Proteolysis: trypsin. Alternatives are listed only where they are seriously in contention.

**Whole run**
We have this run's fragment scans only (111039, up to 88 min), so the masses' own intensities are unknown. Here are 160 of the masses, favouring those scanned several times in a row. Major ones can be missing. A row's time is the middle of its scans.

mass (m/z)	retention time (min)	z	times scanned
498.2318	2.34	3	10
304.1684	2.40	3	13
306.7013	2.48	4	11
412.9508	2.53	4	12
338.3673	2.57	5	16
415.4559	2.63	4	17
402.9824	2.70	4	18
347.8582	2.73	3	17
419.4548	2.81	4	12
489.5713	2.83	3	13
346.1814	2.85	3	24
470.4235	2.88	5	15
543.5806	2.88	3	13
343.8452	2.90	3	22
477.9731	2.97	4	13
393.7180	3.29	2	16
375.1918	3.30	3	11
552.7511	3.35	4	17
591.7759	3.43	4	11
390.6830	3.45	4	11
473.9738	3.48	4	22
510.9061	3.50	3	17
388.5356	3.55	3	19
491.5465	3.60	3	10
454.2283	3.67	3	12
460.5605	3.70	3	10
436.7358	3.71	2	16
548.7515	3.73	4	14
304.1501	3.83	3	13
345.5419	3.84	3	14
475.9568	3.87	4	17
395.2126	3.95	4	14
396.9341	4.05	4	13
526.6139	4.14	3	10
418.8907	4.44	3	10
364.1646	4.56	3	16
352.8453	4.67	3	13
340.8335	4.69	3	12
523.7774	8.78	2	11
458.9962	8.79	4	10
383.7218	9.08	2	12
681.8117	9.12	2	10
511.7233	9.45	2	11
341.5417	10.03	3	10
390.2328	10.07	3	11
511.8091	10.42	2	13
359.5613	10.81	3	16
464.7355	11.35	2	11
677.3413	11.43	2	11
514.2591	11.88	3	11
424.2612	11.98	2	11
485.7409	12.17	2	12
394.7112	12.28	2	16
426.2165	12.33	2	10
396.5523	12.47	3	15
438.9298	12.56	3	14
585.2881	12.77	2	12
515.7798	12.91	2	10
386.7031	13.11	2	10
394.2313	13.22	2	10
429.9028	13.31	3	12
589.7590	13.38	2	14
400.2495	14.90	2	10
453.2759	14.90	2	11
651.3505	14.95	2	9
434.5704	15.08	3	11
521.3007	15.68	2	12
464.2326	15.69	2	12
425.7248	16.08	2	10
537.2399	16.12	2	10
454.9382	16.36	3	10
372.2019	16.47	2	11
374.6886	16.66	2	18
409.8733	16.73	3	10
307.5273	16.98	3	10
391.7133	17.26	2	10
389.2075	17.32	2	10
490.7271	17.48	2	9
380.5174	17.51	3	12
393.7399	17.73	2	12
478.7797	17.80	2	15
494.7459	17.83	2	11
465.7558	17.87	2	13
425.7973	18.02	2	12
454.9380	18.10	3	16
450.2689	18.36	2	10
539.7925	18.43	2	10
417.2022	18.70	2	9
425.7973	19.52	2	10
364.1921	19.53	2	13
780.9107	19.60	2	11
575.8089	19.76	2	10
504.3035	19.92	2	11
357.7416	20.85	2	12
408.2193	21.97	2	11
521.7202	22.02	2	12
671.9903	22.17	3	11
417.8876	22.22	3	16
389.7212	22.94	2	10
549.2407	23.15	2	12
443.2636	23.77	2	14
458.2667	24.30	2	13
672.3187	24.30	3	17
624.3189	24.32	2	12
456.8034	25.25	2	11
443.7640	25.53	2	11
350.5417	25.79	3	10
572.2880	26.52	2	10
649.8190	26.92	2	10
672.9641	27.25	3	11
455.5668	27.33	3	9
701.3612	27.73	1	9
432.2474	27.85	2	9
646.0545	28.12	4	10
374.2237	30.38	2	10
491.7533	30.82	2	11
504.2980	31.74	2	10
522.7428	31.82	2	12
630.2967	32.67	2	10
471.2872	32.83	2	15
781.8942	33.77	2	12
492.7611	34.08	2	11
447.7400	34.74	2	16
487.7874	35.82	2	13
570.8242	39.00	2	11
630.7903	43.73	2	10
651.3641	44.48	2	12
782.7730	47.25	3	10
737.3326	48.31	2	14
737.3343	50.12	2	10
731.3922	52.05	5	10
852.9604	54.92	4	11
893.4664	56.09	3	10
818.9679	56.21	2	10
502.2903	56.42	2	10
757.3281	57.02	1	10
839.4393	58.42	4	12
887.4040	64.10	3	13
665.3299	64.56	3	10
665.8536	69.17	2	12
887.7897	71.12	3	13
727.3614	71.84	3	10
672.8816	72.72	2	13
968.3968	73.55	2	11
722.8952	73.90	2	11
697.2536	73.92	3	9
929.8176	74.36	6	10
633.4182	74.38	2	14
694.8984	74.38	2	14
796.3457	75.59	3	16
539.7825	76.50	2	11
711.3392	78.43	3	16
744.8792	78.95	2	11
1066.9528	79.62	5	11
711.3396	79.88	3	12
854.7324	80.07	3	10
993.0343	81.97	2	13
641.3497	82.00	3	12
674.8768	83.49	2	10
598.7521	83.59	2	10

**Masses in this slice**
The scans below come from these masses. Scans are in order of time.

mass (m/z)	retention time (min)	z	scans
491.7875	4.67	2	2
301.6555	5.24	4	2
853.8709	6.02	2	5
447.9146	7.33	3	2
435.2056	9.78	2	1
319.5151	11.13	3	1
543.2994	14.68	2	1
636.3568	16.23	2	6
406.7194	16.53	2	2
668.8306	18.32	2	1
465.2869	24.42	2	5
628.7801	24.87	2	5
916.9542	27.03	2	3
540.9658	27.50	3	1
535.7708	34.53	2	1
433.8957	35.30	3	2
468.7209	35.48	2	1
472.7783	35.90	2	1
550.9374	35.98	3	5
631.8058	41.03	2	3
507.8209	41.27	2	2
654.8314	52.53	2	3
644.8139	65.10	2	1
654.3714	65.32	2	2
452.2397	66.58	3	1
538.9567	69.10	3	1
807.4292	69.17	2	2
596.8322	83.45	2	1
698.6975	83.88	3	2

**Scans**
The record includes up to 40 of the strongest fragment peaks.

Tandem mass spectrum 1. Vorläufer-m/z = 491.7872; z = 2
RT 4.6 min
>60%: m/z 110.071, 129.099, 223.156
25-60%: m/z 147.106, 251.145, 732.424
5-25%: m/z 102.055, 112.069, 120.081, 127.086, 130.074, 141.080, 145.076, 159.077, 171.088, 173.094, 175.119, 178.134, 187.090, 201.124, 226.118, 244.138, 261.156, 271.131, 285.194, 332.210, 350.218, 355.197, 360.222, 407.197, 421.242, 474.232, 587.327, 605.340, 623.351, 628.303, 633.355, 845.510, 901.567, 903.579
Annotation: {"y2+": 261.156, "y3+": 360.222, "y6+": 633.355, "y7+": 732.424, "y8+": 845.510, "b3+": 350.218, "b6+": 623.351, "b3-H2O+": 332.210, "b6-H2O+": 605.340, "a2+": 223.156, "H immonium": 110.071}
Top candidate: HIVATTVNK - 0.99

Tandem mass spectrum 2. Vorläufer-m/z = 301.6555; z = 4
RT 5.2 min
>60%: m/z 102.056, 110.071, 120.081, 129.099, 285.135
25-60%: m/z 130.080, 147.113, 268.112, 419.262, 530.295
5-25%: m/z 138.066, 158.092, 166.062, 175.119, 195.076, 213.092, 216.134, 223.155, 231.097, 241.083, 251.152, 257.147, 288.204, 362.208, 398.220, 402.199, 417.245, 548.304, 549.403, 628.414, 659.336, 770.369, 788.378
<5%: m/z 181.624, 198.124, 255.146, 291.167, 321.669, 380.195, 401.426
Annotation: {"y1+": 147.113, "y3++": 181.624, "y4+": 419.262, "y5+": 548.304, "b2+": 285.135, "b3+": 398.220, "y5-H2O+": 530.295, "y6-H2O+": 659.336, "y7-H2O+": 788.378, "internal-SK-H2O": 198.124, "internal-SK": 216.134, "internal-HI-CO": 223.155, "internal-HI": 251.152, "internal-HIE": 380.195, "internal-EGSK": 402.199, "E immonium": 102.056, "H immonium": 110.071, "F immonium": 120.081}
Top candidate: FHIEEEGSKK - 0.99

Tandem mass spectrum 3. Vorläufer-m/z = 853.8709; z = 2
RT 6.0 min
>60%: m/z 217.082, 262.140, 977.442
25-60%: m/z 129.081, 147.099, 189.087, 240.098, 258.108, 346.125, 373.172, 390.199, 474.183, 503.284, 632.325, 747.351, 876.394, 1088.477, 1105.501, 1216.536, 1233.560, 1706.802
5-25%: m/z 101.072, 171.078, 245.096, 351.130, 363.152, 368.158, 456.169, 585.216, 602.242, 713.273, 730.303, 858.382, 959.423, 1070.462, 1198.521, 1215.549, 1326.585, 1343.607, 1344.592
Annotation: {"y2+": 262.140, "y3+": 390.199, "y4+": 503.284, "y5+": 632.325, "y6+": 747.351, "y7+": 876.394, "y8+": 977.442, "y9+": 1105.501, "y10+": 1233.560, "b2+": 217.082, "b3+": 346.125, "b4+": 474.183, "b5+": 602.242, "b6+": 730.303, "y3-NH3+": 373.172, "y7-H2O+": 858.382, "y8-H2O+": 959.423, "y9-NH3+": 1088.477, "y10-H2O+": 1215.549, "y10-NH3+": 1216.536, "y11-H2O+": 1343.607, "y11-NH3+": 1344.592, "b4-H2O+": 456.169, "b5-NH3+": 585.216, "b6-NH3+": 713.273, "a2+": 189.087, "internal-EQ-H2O": 240.098, "internal-EQ": 258.108, "Q immonium": 101.072}
Top candidate: SEEQQQTEDELQDK - 0.99

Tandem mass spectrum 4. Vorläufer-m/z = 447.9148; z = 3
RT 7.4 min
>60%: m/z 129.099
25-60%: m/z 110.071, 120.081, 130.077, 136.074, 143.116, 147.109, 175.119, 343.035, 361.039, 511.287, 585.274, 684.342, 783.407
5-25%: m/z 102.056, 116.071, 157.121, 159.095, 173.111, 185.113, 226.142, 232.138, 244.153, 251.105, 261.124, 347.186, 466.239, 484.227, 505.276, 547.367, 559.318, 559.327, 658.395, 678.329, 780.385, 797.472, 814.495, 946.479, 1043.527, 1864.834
Annotation: {"y1+": 175.119, "y2+": 232.138, "y4+": 484.227, "y5+": 585.274, "y6+": 684.342, "y7+": 783.407, "y8+": 946.479, "y9+": 1043.527, "b5+": 559.327, "b6+": 658.395, "H immonium": 110.071, "Y immonium": 136.074}
Top candidate: KGIPYVVTHDGR - 0.99

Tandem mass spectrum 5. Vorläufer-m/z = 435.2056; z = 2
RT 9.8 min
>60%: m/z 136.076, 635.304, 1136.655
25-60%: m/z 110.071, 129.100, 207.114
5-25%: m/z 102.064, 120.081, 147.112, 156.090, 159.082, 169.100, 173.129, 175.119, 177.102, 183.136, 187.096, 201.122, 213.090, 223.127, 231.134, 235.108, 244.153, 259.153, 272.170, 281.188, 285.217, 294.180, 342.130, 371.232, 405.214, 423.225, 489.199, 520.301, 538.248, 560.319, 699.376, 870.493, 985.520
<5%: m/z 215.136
Annotation: {"y1+": 147.112, "y2+": 294.180, "y3+": 423.225, "y4+": 538.248, "y5+": 635.304, "b2+": 235.108, "y3-H2O+": 405.214, "a2+": 207.114, "internal-PDE": 342.130, "internal-PDEF": 489.199, "F immonium": 120.081, "Y immonium": 136.076}
Top candidate: AYPDEFK - 0.99

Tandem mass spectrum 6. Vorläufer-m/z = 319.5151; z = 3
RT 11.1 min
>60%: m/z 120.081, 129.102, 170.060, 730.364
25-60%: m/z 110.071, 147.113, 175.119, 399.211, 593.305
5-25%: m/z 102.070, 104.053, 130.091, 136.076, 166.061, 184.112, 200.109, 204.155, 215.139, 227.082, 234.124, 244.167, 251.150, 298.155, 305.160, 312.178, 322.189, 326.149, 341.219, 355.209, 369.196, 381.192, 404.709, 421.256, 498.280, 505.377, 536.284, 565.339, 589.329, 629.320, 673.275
Annotation: {"y1+": 175.119, "y2+": 322.189, "y5+": 593.305, "y6+": 730.364, "b4+": 421.256, "b5+": 536.284, "y2-NH3+": 305.160, "H immonium": 110.071, "F immonium": 120.081}
Top candidate: LIHGDVFR - 0.99

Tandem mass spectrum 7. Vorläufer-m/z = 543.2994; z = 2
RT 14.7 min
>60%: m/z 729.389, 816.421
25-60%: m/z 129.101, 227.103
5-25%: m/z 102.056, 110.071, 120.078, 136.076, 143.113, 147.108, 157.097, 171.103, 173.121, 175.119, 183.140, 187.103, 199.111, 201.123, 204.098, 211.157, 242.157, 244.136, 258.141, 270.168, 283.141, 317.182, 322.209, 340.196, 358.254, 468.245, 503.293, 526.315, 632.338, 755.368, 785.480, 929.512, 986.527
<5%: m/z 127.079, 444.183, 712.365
Annotation: {"y1+": 175.119, "y4+": 503.293, "y5+": 632.338, "y6+": 729.389, "y7+": 816.421, "y8+": 929.512, "y9+": 986.527, "b2+": 157.097, "y6-NH3+": 712.365, "a2+": 129.101, "internal-IS": 201.123, "internal-PE": 227.103, "E immonium": 102.056}
Top candidate: VGISPETINR - 0.99

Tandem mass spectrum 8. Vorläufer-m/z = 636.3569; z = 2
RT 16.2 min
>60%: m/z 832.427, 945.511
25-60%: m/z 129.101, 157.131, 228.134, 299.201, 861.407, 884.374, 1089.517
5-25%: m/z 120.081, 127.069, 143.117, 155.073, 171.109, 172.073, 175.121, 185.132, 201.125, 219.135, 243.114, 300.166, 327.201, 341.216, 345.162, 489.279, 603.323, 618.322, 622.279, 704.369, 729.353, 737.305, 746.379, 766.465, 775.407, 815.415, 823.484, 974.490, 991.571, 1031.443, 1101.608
Annotation: {"y1+": 175.121, "y6+": 603.323, "y7+": 704.369, "y8+": 775.407, "y9+": 832.427, "y10+": 945.511, "y12+": 1101.608, "b3+": 228.134, "b4+": 327.201, "a2+": 143.117, "internal-AGVL": 341.216}
Top candidate: VAGVLGATGSVGQR - 0.99
Probable co-eluting peptide: GNAFFDSSSGER [z=2] - b2+ 172.073, y6+ 622.279, y7+ 737.305, y8+ 884.374, y9+ 1031.443

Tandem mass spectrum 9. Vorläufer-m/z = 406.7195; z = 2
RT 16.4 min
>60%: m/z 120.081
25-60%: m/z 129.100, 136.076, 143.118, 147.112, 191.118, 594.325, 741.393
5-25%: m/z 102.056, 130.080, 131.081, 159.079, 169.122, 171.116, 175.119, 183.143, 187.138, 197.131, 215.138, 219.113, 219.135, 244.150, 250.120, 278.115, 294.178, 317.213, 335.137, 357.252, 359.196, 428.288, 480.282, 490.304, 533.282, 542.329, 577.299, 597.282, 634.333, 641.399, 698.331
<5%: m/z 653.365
Annotation: {"y1+": 147.112, "y4+": 480.282, "y5+": 594.325, "y6+": 741.393, "b2+": 219.113, "y5-NH3+": 577.299, "a2+": 191.118, "internal-NY-CO": 250.120, "internal-NY": 278.115, "internal-NYG": 335.137, "F immonium": 120.081, "Y immonium": 136.076}
Top candidate: AFNYGLK - 0.99

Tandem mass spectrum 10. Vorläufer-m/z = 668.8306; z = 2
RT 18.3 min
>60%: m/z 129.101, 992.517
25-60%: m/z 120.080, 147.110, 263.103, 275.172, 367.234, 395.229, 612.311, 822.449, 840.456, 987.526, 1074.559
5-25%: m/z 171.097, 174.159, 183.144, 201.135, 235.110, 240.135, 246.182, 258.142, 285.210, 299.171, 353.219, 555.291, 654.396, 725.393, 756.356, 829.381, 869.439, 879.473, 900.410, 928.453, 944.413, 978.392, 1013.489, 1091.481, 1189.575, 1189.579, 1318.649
Annotation: {"y1+": 147.110, "y2+": 246.182, "y6+": 654.396, "y8+": 840.456, "y9+": 987.526, "y10+": 1074.559, "y11+": 1189.579, "b2+": 263.103, "b9+": 978.392, "b10+": 1091.481, "y1-H2O+": 129.101, "y8-H2O+": 822.449, "a2+": 235.110, "F immonium": 120.080}
Top candidate: FDSFGEHSALVK - 0.99

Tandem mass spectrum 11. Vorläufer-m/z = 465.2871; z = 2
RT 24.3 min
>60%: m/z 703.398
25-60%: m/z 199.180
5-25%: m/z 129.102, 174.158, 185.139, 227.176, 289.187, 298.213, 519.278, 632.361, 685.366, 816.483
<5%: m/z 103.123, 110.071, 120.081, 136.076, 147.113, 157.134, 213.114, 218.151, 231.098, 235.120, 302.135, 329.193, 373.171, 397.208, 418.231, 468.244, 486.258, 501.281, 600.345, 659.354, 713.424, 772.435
Annotation: {"y1+": 147.113, "y2+": 218.151, "y3+": 289.187, "y4+": 418.231, "y5+": 519.278, "y6+": 632.361, "y7+": 703.398, "y8+": 816.483, "b2+": 227.176, "b3+": 298.213, "y1-H2O+": 129.102, "a2+": 199.180, "internal-TE": 231.098, "internal-TEA": 302.135, "internal-TEAA": 373.171}
Top candidate: LLALTEAAK - 0.99

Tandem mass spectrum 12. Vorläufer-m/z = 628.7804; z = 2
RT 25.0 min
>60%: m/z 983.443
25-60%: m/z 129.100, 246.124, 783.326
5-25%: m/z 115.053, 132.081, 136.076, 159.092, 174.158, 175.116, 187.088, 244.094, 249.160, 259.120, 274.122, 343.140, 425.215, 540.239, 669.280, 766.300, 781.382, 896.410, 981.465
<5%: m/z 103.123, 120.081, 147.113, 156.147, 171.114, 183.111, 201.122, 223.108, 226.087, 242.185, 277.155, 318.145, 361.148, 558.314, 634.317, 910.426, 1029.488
Annotation: {"y1+": 175.116, "y3+": 425.215, "y4+": 540.239, "y5+": 669.280, "y6+": 783.326, "y7+": 896.410, "y8+": 983.443, "b2+": 274.122, "b3+": 361.148, "y6-NH3+": 766.300, "b3-H2O+": 343.140, "a2+": 246.124, "internal-SL-H2O": 183.111, "internal-SL": 201.122, "internal-NE": 244.094, "Y immonium": 136.076, "W immonium": 159.092}
Top candidate: SWSLNEDSYR - 0.99
Probable co-eluting peptide: YLAEFSSGEVR [z=2] - b2+ 277.155, y6+ 634.317, y7+ 781.382, y8+ 910.426, y9+ 981.465

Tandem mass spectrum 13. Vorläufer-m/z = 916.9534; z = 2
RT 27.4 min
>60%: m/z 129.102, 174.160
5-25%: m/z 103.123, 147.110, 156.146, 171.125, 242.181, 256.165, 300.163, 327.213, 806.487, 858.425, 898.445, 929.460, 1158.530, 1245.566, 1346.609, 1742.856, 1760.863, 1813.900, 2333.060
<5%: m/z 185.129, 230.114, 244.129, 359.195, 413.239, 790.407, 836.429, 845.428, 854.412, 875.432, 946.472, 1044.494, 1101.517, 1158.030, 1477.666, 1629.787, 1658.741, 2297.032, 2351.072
Annotation: {"y8+": 858.425, "y9+": 929.460, "y10+": 1044.494, "y11+": 1101.517, "y12+": 1158.530, "y13+": 1245.566, "y14+": 1346.609, "y15+": 1477.666, "y18+": 1760.863, "b2+": 185.129, "b3+": 256.165, "y18-H2O+": 1742.856}
Top candidate: AIAVMTSGGDAPGMNANVR via the M+1 peak - 0.90

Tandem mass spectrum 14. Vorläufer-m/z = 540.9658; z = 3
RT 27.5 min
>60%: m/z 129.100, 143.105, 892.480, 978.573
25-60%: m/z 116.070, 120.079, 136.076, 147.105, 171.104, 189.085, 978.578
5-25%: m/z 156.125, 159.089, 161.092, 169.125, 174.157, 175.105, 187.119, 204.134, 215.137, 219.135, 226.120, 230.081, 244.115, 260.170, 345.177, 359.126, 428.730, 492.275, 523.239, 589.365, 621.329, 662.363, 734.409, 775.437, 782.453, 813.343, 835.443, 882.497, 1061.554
Annotation: {"y2+": 204.134, "y7+": 782.453, "y9+": 978.573}
Top candidate: VADNELPVNHTILGK via the M+1 peak - 0.60

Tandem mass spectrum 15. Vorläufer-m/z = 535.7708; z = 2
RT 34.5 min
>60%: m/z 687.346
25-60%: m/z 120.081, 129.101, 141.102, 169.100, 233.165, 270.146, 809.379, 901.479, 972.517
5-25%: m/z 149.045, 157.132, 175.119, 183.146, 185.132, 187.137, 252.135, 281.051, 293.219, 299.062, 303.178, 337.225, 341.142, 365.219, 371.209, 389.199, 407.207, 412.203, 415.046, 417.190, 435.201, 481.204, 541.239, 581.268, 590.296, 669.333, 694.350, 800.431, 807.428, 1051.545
Annotation: {"y1+": 175.119, "y3+": 303.178, "y5+": 581.268, "y6+": 694.350, "y7+": 809.379, "a2+": 233.165, "F immonium": 120.081}
Top candidate: FIDIYDGAR via the M+1 peak - 0.90

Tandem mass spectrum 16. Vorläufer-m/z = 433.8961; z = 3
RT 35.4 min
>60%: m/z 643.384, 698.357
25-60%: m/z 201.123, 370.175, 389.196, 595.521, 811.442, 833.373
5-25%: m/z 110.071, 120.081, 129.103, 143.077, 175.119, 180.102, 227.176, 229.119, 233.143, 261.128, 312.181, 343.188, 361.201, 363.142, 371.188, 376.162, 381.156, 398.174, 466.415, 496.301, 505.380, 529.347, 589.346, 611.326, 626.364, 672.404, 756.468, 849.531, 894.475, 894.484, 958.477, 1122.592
Annotation: {"y1+": 175.119, "y2+": 312.181, "y4+": 496.301, "y5+": 611.326, "y6+": 698.357, "y7+": 811.442, "y8+": 958.477, "b2+": 229.119, "y8-CH4SO+": 894.475, "y10-CH4SO+": 1122.592, "a2+": 201.123, "H immonium": 110.071}
Top candidate: IDIM(ox)ISDALHR - 0.99

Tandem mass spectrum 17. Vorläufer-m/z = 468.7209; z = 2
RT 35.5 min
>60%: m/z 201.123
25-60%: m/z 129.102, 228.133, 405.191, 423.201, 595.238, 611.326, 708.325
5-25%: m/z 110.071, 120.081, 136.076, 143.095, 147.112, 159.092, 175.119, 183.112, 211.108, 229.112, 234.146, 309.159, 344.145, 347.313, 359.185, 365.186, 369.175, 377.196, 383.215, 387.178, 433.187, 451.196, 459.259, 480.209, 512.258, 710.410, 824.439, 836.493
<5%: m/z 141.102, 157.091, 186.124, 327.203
Annotation: {"y1+": 147.112, "y2+": 234.146, "y3+": 365.186, "y4+": 480.209, "y5+": 595.238, "y6+": 708.325, "y1-H2O+": 129.102, "b2-H2O+": 211.108, "a2+": 201.123, "internal-LDD": 344.145}
Top candidate: DLLDDMSK - 0.99

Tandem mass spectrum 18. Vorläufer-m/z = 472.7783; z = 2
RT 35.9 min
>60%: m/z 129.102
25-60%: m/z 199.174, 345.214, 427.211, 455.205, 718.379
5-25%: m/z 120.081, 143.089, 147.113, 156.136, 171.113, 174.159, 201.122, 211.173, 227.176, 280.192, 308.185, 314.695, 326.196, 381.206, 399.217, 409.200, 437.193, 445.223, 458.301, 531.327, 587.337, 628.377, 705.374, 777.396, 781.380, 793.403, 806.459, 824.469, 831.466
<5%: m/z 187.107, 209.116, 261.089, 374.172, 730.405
Annotation: {"y1+": 147.113, "y3+": 345.214, "y4+": 458.301, "y5+": 587.337, "y6+": 718.379, "y7+": 831.466, "b2+": 227.176, "y1-H2O+": 129.102, "internal-LME": 374.172}
Top candidate: ILMELPTK - 0.99

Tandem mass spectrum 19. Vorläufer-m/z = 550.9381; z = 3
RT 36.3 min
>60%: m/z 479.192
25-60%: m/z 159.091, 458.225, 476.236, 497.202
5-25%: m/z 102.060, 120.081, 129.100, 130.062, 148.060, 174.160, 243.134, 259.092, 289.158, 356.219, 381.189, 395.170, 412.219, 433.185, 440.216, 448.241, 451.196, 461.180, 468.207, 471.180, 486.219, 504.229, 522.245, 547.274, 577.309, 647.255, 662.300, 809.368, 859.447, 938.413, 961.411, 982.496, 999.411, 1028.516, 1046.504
Annotation: {"y5+": 547.274, "y6+": 662.300, "y7+": 809.368, "y8+": 938.413, "F immonium": 120.081, "W immonium": 159.091}
Top candidate: LKDAVWEFDGDVEK - 0.90

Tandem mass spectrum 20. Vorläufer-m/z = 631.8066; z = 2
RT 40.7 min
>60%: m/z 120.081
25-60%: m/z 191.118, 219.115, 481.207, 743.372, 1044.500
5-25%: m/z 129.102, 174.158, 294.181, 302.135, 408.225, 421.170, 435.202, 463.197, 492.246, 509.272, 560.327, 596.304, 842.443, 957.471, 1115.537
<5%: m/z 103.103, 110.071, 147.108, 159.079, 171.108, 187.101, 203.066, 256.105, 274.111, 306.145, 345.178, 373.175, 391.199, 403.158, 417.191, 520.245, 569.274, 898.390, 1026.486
Annotation: {"y2+": 294.181, "y3+": 408.225, "y4+": 509.272, "y5+": 596.304, "y6+": 743.372, "y7+": 842.443, "y8+": 957.471, "y9+": 1044.500, "y10+": 1115.537, "b2+": 219.115, "b3+": 306.145, "b4+": 421.170, "b5+": 520.245, "y1-H2O+": 129.102, "y3-NH3+": 391.199, "y4-NH3+": 492.246, "y9-H2O+": 1026.486, "b4-H2O+": 403.158, "a2+": 191.118, "internal-SD": 203.066, "internal-SDV": 302.135, "internal-ASDV": 373.175, "F immonium": 120.081}
Top candidate: FASDVFSTNFK - 0.99

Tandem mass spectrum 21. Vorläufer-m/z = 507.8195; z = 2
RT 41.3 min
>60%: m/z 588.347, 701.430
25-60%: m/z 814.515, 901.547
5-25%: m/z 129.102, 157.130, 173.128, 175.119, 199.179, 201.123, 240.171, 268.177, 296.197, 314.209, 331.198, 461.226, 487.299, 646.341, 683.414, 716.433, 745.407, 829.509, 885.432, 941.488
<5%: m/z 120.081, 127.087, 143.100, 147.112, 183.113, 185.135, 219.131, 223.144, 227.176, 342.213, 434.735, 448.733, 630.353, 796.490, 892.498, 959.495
Annotation: {"y1+": 175.119, "y4+": 487.299, "y5+": 588.347, "y6+": 701.430, "y7+": 814.515, "y8+": 901.547, "b2+": 201.123, "b3+": 314.209, "y6-H2O+": 683.414, "y6-H2O++": 342.213, "b2-H2O+": 183.113, "b3-H2O+": 296.197, "a2+": 173.128, "internal-IL-CO": 199.179, "internal-IL": 227.176}
Top candidate: LSILTAQLR - 0.99

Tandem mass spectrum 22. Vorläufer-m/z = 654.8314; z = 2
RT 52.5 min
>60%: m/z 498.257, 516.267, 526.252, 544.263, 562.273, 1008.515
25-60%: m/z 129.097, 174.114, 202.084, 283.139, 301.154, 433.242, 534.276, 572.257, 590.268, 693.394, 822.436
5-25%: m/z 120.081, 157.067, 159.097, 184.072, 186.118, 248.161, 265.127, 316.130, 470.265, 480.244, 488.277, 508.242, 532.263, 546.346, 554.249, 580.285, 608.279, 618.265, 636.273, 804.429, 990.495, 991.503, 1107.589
Annotation: {"y2+": 248.161, "y4+": 433.242, "y6+": 693.394, "y7+": 822.436, "y8+": 1008.515, "y9+": 1107.589, "b2+": 202.084, "b3+": 301.154, "y7-H2O+": 804.429, "y8-H2O+": 990.495, "y8-NH3+": 991.503, "b2-H2O+": 184.072, "b3-H2O+": 283.139, "F immonium": 120.081}
Top candidate: NSVWEFLGQTK - 0.99

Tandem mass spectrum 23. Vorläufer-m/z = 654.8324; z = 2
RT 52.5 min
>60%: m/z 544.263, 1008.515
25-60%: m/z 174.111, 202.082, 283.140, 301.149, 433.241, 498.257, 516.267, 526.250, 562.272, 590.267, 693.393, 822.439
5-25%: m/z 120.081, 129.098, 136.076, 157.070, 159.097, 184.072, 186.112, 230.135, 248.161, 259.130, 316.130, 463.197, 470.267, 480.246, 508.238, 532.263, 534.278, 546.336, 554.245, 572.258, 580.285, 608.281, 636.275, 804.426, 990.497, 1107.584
Same precursor as scan 22 and at about the same time. Recurring here: scan 22's b2+, b3+, y2+, y4+, y6+, y7+, y8+ and y9+.
Annotation: {"y2+": 248.161, "y4+": 433.241, "y6+": 693.393, "y7+": 822.439, "y8+": 1008.515, "y9+": 1107.584, "b2+": 202.082, "b3+": 301.149, "y7-H2O+": 804.426, "y8-H2O+": 990.497, "b2-H2O+": 184.072, "b3-H2O+": 283.140, "internal-WE": 316.130, "internal-WEF": 463.197, "F immonium": 120.081}
Top candidate: NSVWEFLGQTK - 0.99

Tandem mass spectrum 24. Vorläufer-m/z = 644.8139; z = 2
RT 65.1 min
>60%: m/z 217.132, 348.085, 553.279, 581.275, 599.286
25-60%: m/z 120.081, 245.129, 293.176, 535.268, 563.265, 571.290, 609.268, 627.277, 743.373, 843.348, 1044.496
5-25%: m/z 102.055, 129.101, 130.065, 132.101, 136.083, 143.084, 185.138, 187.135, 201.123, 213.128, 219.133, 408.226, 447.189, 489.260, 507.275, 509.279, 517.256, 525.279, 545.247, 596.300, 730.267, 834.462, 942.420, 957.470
Against scan 20, this peptide measures about 26.01 Da heavier. The peaks in common include scan 20's y3+, y4+, y5+, y6+, y8+ and y9+. Moved by the same mass: that scan's b2+ to 245.129, b4+ to 447.189.
Annotation: {"y3+": 408.226, "y4+": 509.279, "y5+": 596.300, "y6+": 743.373, "y8+": 957.470, "y9+": 1044.496, "b2+": 245.129, "b4+": 447.189, "a2+": 217.132, "F immonium": 120.081}
Top candidate: (+26)-FASDVFSTNFK - 0.75

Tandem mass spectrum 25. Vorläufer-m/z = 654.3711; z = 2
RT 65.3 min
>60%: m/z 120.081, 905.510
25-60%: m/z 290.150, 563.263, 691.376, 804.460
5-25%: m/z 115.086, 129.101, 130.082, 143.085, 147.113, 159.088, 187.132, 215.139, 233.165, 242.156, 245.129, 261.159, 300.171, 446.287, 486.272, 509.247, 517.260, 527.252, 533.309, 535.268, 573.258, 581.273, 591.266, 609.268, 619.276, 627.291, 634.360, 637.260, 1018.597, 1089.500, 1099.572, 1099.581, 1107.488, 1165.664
Annotation: {"y1+": 147.113, "y4+": 533.309, "y5+": 634.360, "y6+": 691.376, "y7+": 804.460, "y8+": 905.510, "y9+": 1018.597, "y10+": 1165.664, "b3+": 290.150, "y1-H2O+": 129.101, "b5-H2O+": 486.272, "a2+": 115.086, "internal-LT": 215.139, "internal-FL-CO": 233.165, "internal-FL": 261.159, "internal-WL": 300.171, "F immonium": 120.081}
Top candidate: AAFLTLGTSWLK - 0.99

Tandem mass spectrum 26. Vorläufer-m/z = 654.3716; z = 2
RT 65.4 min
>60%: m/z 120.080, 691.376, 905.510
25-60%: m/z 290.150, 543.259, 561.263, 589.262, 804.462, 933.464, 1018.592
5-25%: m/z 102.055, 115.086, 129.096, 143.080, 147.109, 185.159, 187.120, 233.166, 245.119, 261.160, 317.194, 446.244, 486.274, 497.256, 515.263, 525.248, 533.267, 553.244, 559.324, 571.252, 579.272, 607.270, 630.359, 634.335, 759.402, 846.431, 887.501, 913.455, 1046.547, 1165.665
The same precursor as scan 25 and at about the same time. Shared peaks include that scan's b3+, y6+, y7+, y8+, y9+ and y10+.
Annotation: {"y6+": 691.376, "y7+": 804.462, "y8+": 905.510, "y9+": 1018.592, "y10+": 1165.665, "b2+": 143.080, "b3+": 290.150, "y8-H2O+": 887.501, "b5-H2O+": 486.274, "a2+": 115.086, "internal-FL-CO": 233.166, "internal-FL": 261.160, "F immonium": 120.080}
Top candidate: AAFLTLGTSWLK - 0.90

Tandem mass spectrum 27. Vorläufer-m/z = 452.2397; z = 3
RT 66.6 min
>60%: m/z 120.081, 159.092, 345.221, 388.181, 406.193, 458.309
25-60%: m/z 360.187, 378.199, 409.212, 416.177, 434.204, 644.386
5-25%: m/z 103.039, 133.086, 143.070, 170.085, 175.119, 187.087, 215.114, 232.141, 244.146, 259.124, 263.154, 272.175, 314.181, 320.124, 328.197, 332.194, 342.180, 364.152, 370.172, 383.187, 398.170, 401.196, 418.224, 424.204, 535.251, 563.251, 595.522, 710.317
Annotation: {"y1+": 175.119, "y2+": 232.141, "y3+": 345.221, "y4+": 458.309, "y5+": 644.386, "b4+": 416.177, "b5+": 563.251, "b6+": 710.317, "y2-NH3+": 215.114, "y3-NH3+": 328.197, "y5-NH3++": 314.181, "b4-H2O+": 398.170, "a4+": 388.181, "a5+": 535.251, "internal-DGF": 320.124, "F immonium": 120.081, "W immonium": 159.092}
Top candidate: DKDGFFWILGR via the M+1 peak - 0.99

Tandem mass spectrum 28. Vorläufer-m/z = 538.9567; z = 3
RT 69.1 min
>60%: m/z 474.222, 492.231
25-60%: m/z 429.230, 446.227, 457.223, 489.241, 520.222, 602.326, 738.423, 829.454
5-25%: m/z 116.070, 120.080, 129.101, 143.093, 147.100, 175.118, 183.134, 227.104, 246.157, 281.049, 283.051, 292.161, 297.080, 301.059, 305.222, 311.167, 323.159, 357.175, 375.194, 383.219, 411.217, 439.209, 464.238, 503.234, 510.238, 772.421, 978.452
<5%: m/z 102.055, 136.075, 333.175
Annotation: {"y1+": 175.118, "y2+": 246.157, "y3+": 375.194, "y4+": 489.241, "y5+": 602.326, "y7+": 772.421, "y8+": 829.454, "b3+": 357.175, "a1+": 102.055}
Top candidate: ENILTDVGGILNEAR via the M+1 peak - 0.99

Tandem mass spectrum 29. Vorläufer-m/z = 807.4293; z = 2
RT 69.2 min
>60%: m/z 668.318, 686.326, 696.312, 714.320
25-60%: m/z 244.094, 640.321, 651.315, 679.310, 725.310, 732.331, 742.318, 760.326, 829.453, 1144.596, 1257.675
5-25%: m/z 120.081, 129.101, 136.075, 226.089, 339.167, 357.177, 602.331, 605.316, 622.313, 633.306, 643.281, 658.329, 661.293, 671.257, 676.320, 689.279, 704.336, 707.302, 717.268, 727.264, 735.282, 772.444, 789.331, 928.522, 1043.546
Annotation: {"y5+": 602.331, "y7+": 772.444, "y8+": 829.453, "y9+": 928.522, "y10+": 1043.546, "y11+": 1144.596, "y12+": 1257.675, "b2+": 244.094, "b3+": 357.177, "b6+": 686.326, "b3-H2O+": 339.167, "b6-H2O+": 668.318}
Top candidate: ENILTDVGGILNEAR - 0.99

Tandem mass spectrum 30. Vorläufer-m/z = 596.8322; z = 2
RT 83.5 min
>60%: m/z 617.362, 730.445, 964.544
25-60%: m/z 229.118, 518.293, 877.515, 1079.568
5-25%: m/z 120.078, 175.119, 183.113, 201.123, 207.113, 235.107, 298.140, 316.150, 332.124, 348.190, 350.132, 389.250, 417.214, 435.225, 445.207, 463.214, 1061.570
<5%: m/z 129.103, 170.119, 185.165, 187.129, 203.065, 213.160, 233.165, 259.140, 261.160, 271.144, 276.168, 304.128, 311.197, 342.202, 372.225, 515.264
Annotation: {"y1+": 175.119, "y2+": 276.168, "y3+": 389.250, "y4+": 518.293, "y5+": 617.362, "y6+": 730.445, "y7+": 877.515, "y8+": 964.544, "y9+": 1079.568, "b2+": 229.118, "b3+": 316.150, "b4+": 463.214, "y2-NH3+": 259.140, "y3-NH3+": 372.225, "y9-H2O+": 1061.570, "b3-H2O+": 298.140, "b4-H2O+": 445.207, "a2+": 201.123, "a4+": 435.225, "internal-LV-CO": 185.165, "internal-DS": 203.065, "internal-SF-CO": 207.113, "internal-LV": 213.160, "internal-FL-CO": 233.165, "internal-SF": 235.107, "internal-FL": 261.160, "internal-DSF-H2O": 332.124, "internal-LVE": 342.202, "internal-SFL": 348.190, "internal-DSF": 350.132, "F immonium": 120.078}
Top candidate: LDSFLVEITR - 0.99

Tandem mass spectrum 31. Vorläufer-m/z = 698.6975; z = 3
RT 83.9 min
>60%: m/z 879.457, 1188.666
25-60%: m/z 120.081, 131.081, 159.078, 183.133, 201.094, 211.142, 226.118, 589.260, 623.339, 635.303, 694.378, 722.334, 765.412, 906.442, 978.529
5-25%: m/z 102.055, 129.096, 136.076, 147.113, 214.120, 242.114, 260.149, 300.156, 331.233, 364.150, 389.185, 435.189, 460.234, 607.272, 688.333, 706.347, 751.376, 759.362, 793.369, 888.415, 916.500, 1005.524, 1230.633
Annotation: {"y1+": 147.113, "y3+": 331.233, "y5+": 623.339, "y6+": 694.378, "y7+": 765.412, "y8+": 879.457, "y9+": 978.529, "y11+": 1188.666, "b2+": 159.078, "b6+": 607.272, "b7+": 706.347, "b3-H2O+": 242.114, "b4-H2O+": 389.185, "b6-H2O+": 589.260, "b7-H2O+": 688.333, "b8-H2O+": 759.362, "b9-H2O+": 888.415, "a2+": 131.081, "internal-VN": 214.120, "internal-AEV": 300.156, "internal-AYE": 364.150, "internal-AAYE": 435.189, "E immonium": 102.055, "F immonium": 120.081, "Y immonium": 136.076}
Top candidate: SATFAEVAEPLVNAAYEAIK - 0.99

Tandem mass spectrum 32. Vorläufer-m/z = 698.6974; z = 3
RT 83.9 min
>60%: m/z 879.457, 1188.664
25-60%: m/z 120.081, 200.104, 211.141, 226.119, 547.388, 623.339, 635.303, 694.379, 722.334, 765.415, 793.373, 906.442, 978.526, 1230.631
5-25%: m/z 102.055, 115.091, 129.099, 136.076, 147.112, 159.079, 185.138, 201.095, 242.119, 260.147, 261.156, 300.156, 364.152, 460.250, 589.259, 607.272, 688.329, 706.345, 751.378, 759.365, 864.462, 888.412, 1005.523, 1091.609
The same precursor as scan 31 and at about the same time. Shared peaks include scan 31's b7+, y1+, y5+, y6+, y7+, y8+, y9+ and y11+.
Annotation: {"y1+": 147.112, "y5+": 623.339, "y6+": 694.379, "y7+": 765.415, "y8+": 879.457, "y9+": 978.526, "y10+": 1091.609, "y11+": 1188.664, "b2+": 159.079, "b6+": 607.272, "b7+": 706.345, "b6-H2O+": 589.259, "b7-H2O+": 688.329, "b8-H2O+": 759.365, "b9-H2O+": 888.412, "internal-AEV": 300.156, "internal-AYE": 364.152, "E immonium": 102.055, "F immonium": 120.081, "Y immonium": 136.076}
Top candidate: SATFAEVAEPLVNAAYEAIK - 0.99

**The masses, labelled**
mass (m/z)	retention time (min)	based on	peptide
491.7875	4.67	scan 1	HIVATTVNK
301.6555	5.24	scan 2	FHIEEEGSKK
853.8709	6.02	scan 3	SEEQQQTEDELQDK
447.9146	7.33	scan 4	KGIPYVVTHDGR
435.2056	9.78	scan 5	AYPDEFK
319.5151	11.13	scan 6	LIHGDVFR
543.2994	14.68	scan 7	VGISPETINR
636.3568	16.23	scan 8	VAGVLGATGSVGQR
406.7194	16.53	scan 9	AFNYGLK
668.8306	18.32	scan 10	FDSFGEHSALVK
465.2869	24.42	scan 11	LLALTEAAK
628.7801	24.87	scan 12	SWSLNEDSYR
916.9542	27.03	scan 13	AIAVMTSGGDAPGMNANVR via the M+1 peak
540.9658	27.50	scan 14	VADNELPVNHTILGK via the M+1 peak (uncertain)
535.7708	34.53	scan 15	FIDIYDGAR via the M+1 peak
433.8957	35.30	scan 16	IDIM(ox)ISDALHR
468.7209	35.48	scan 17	DLLDDMSK
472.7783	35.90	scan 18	ILMELPTK
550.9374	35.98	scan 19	LKDAVWEFDGDVEK
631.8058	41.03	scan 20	FASDVFSTNFK
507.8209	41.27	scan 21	LSILTAQLR
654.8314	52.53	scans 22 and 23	NSVWEFLGQTK
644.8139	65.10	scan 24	(+26)-FASDVFSTNFK (uncertain)
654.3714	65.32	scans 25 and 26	AAFLTLGTSWLK
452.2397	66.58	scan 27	DKDGFFWILGR via the M+1 peak
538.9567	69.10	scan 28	ENILTDVGGILNEAR via the M+1 peak
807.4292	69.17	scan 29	ENILTDVGGILNEAR
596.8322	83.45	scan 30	LDSFLVEITR
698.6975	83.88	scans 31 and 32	SATFAEVAEPLVNAAYEAIK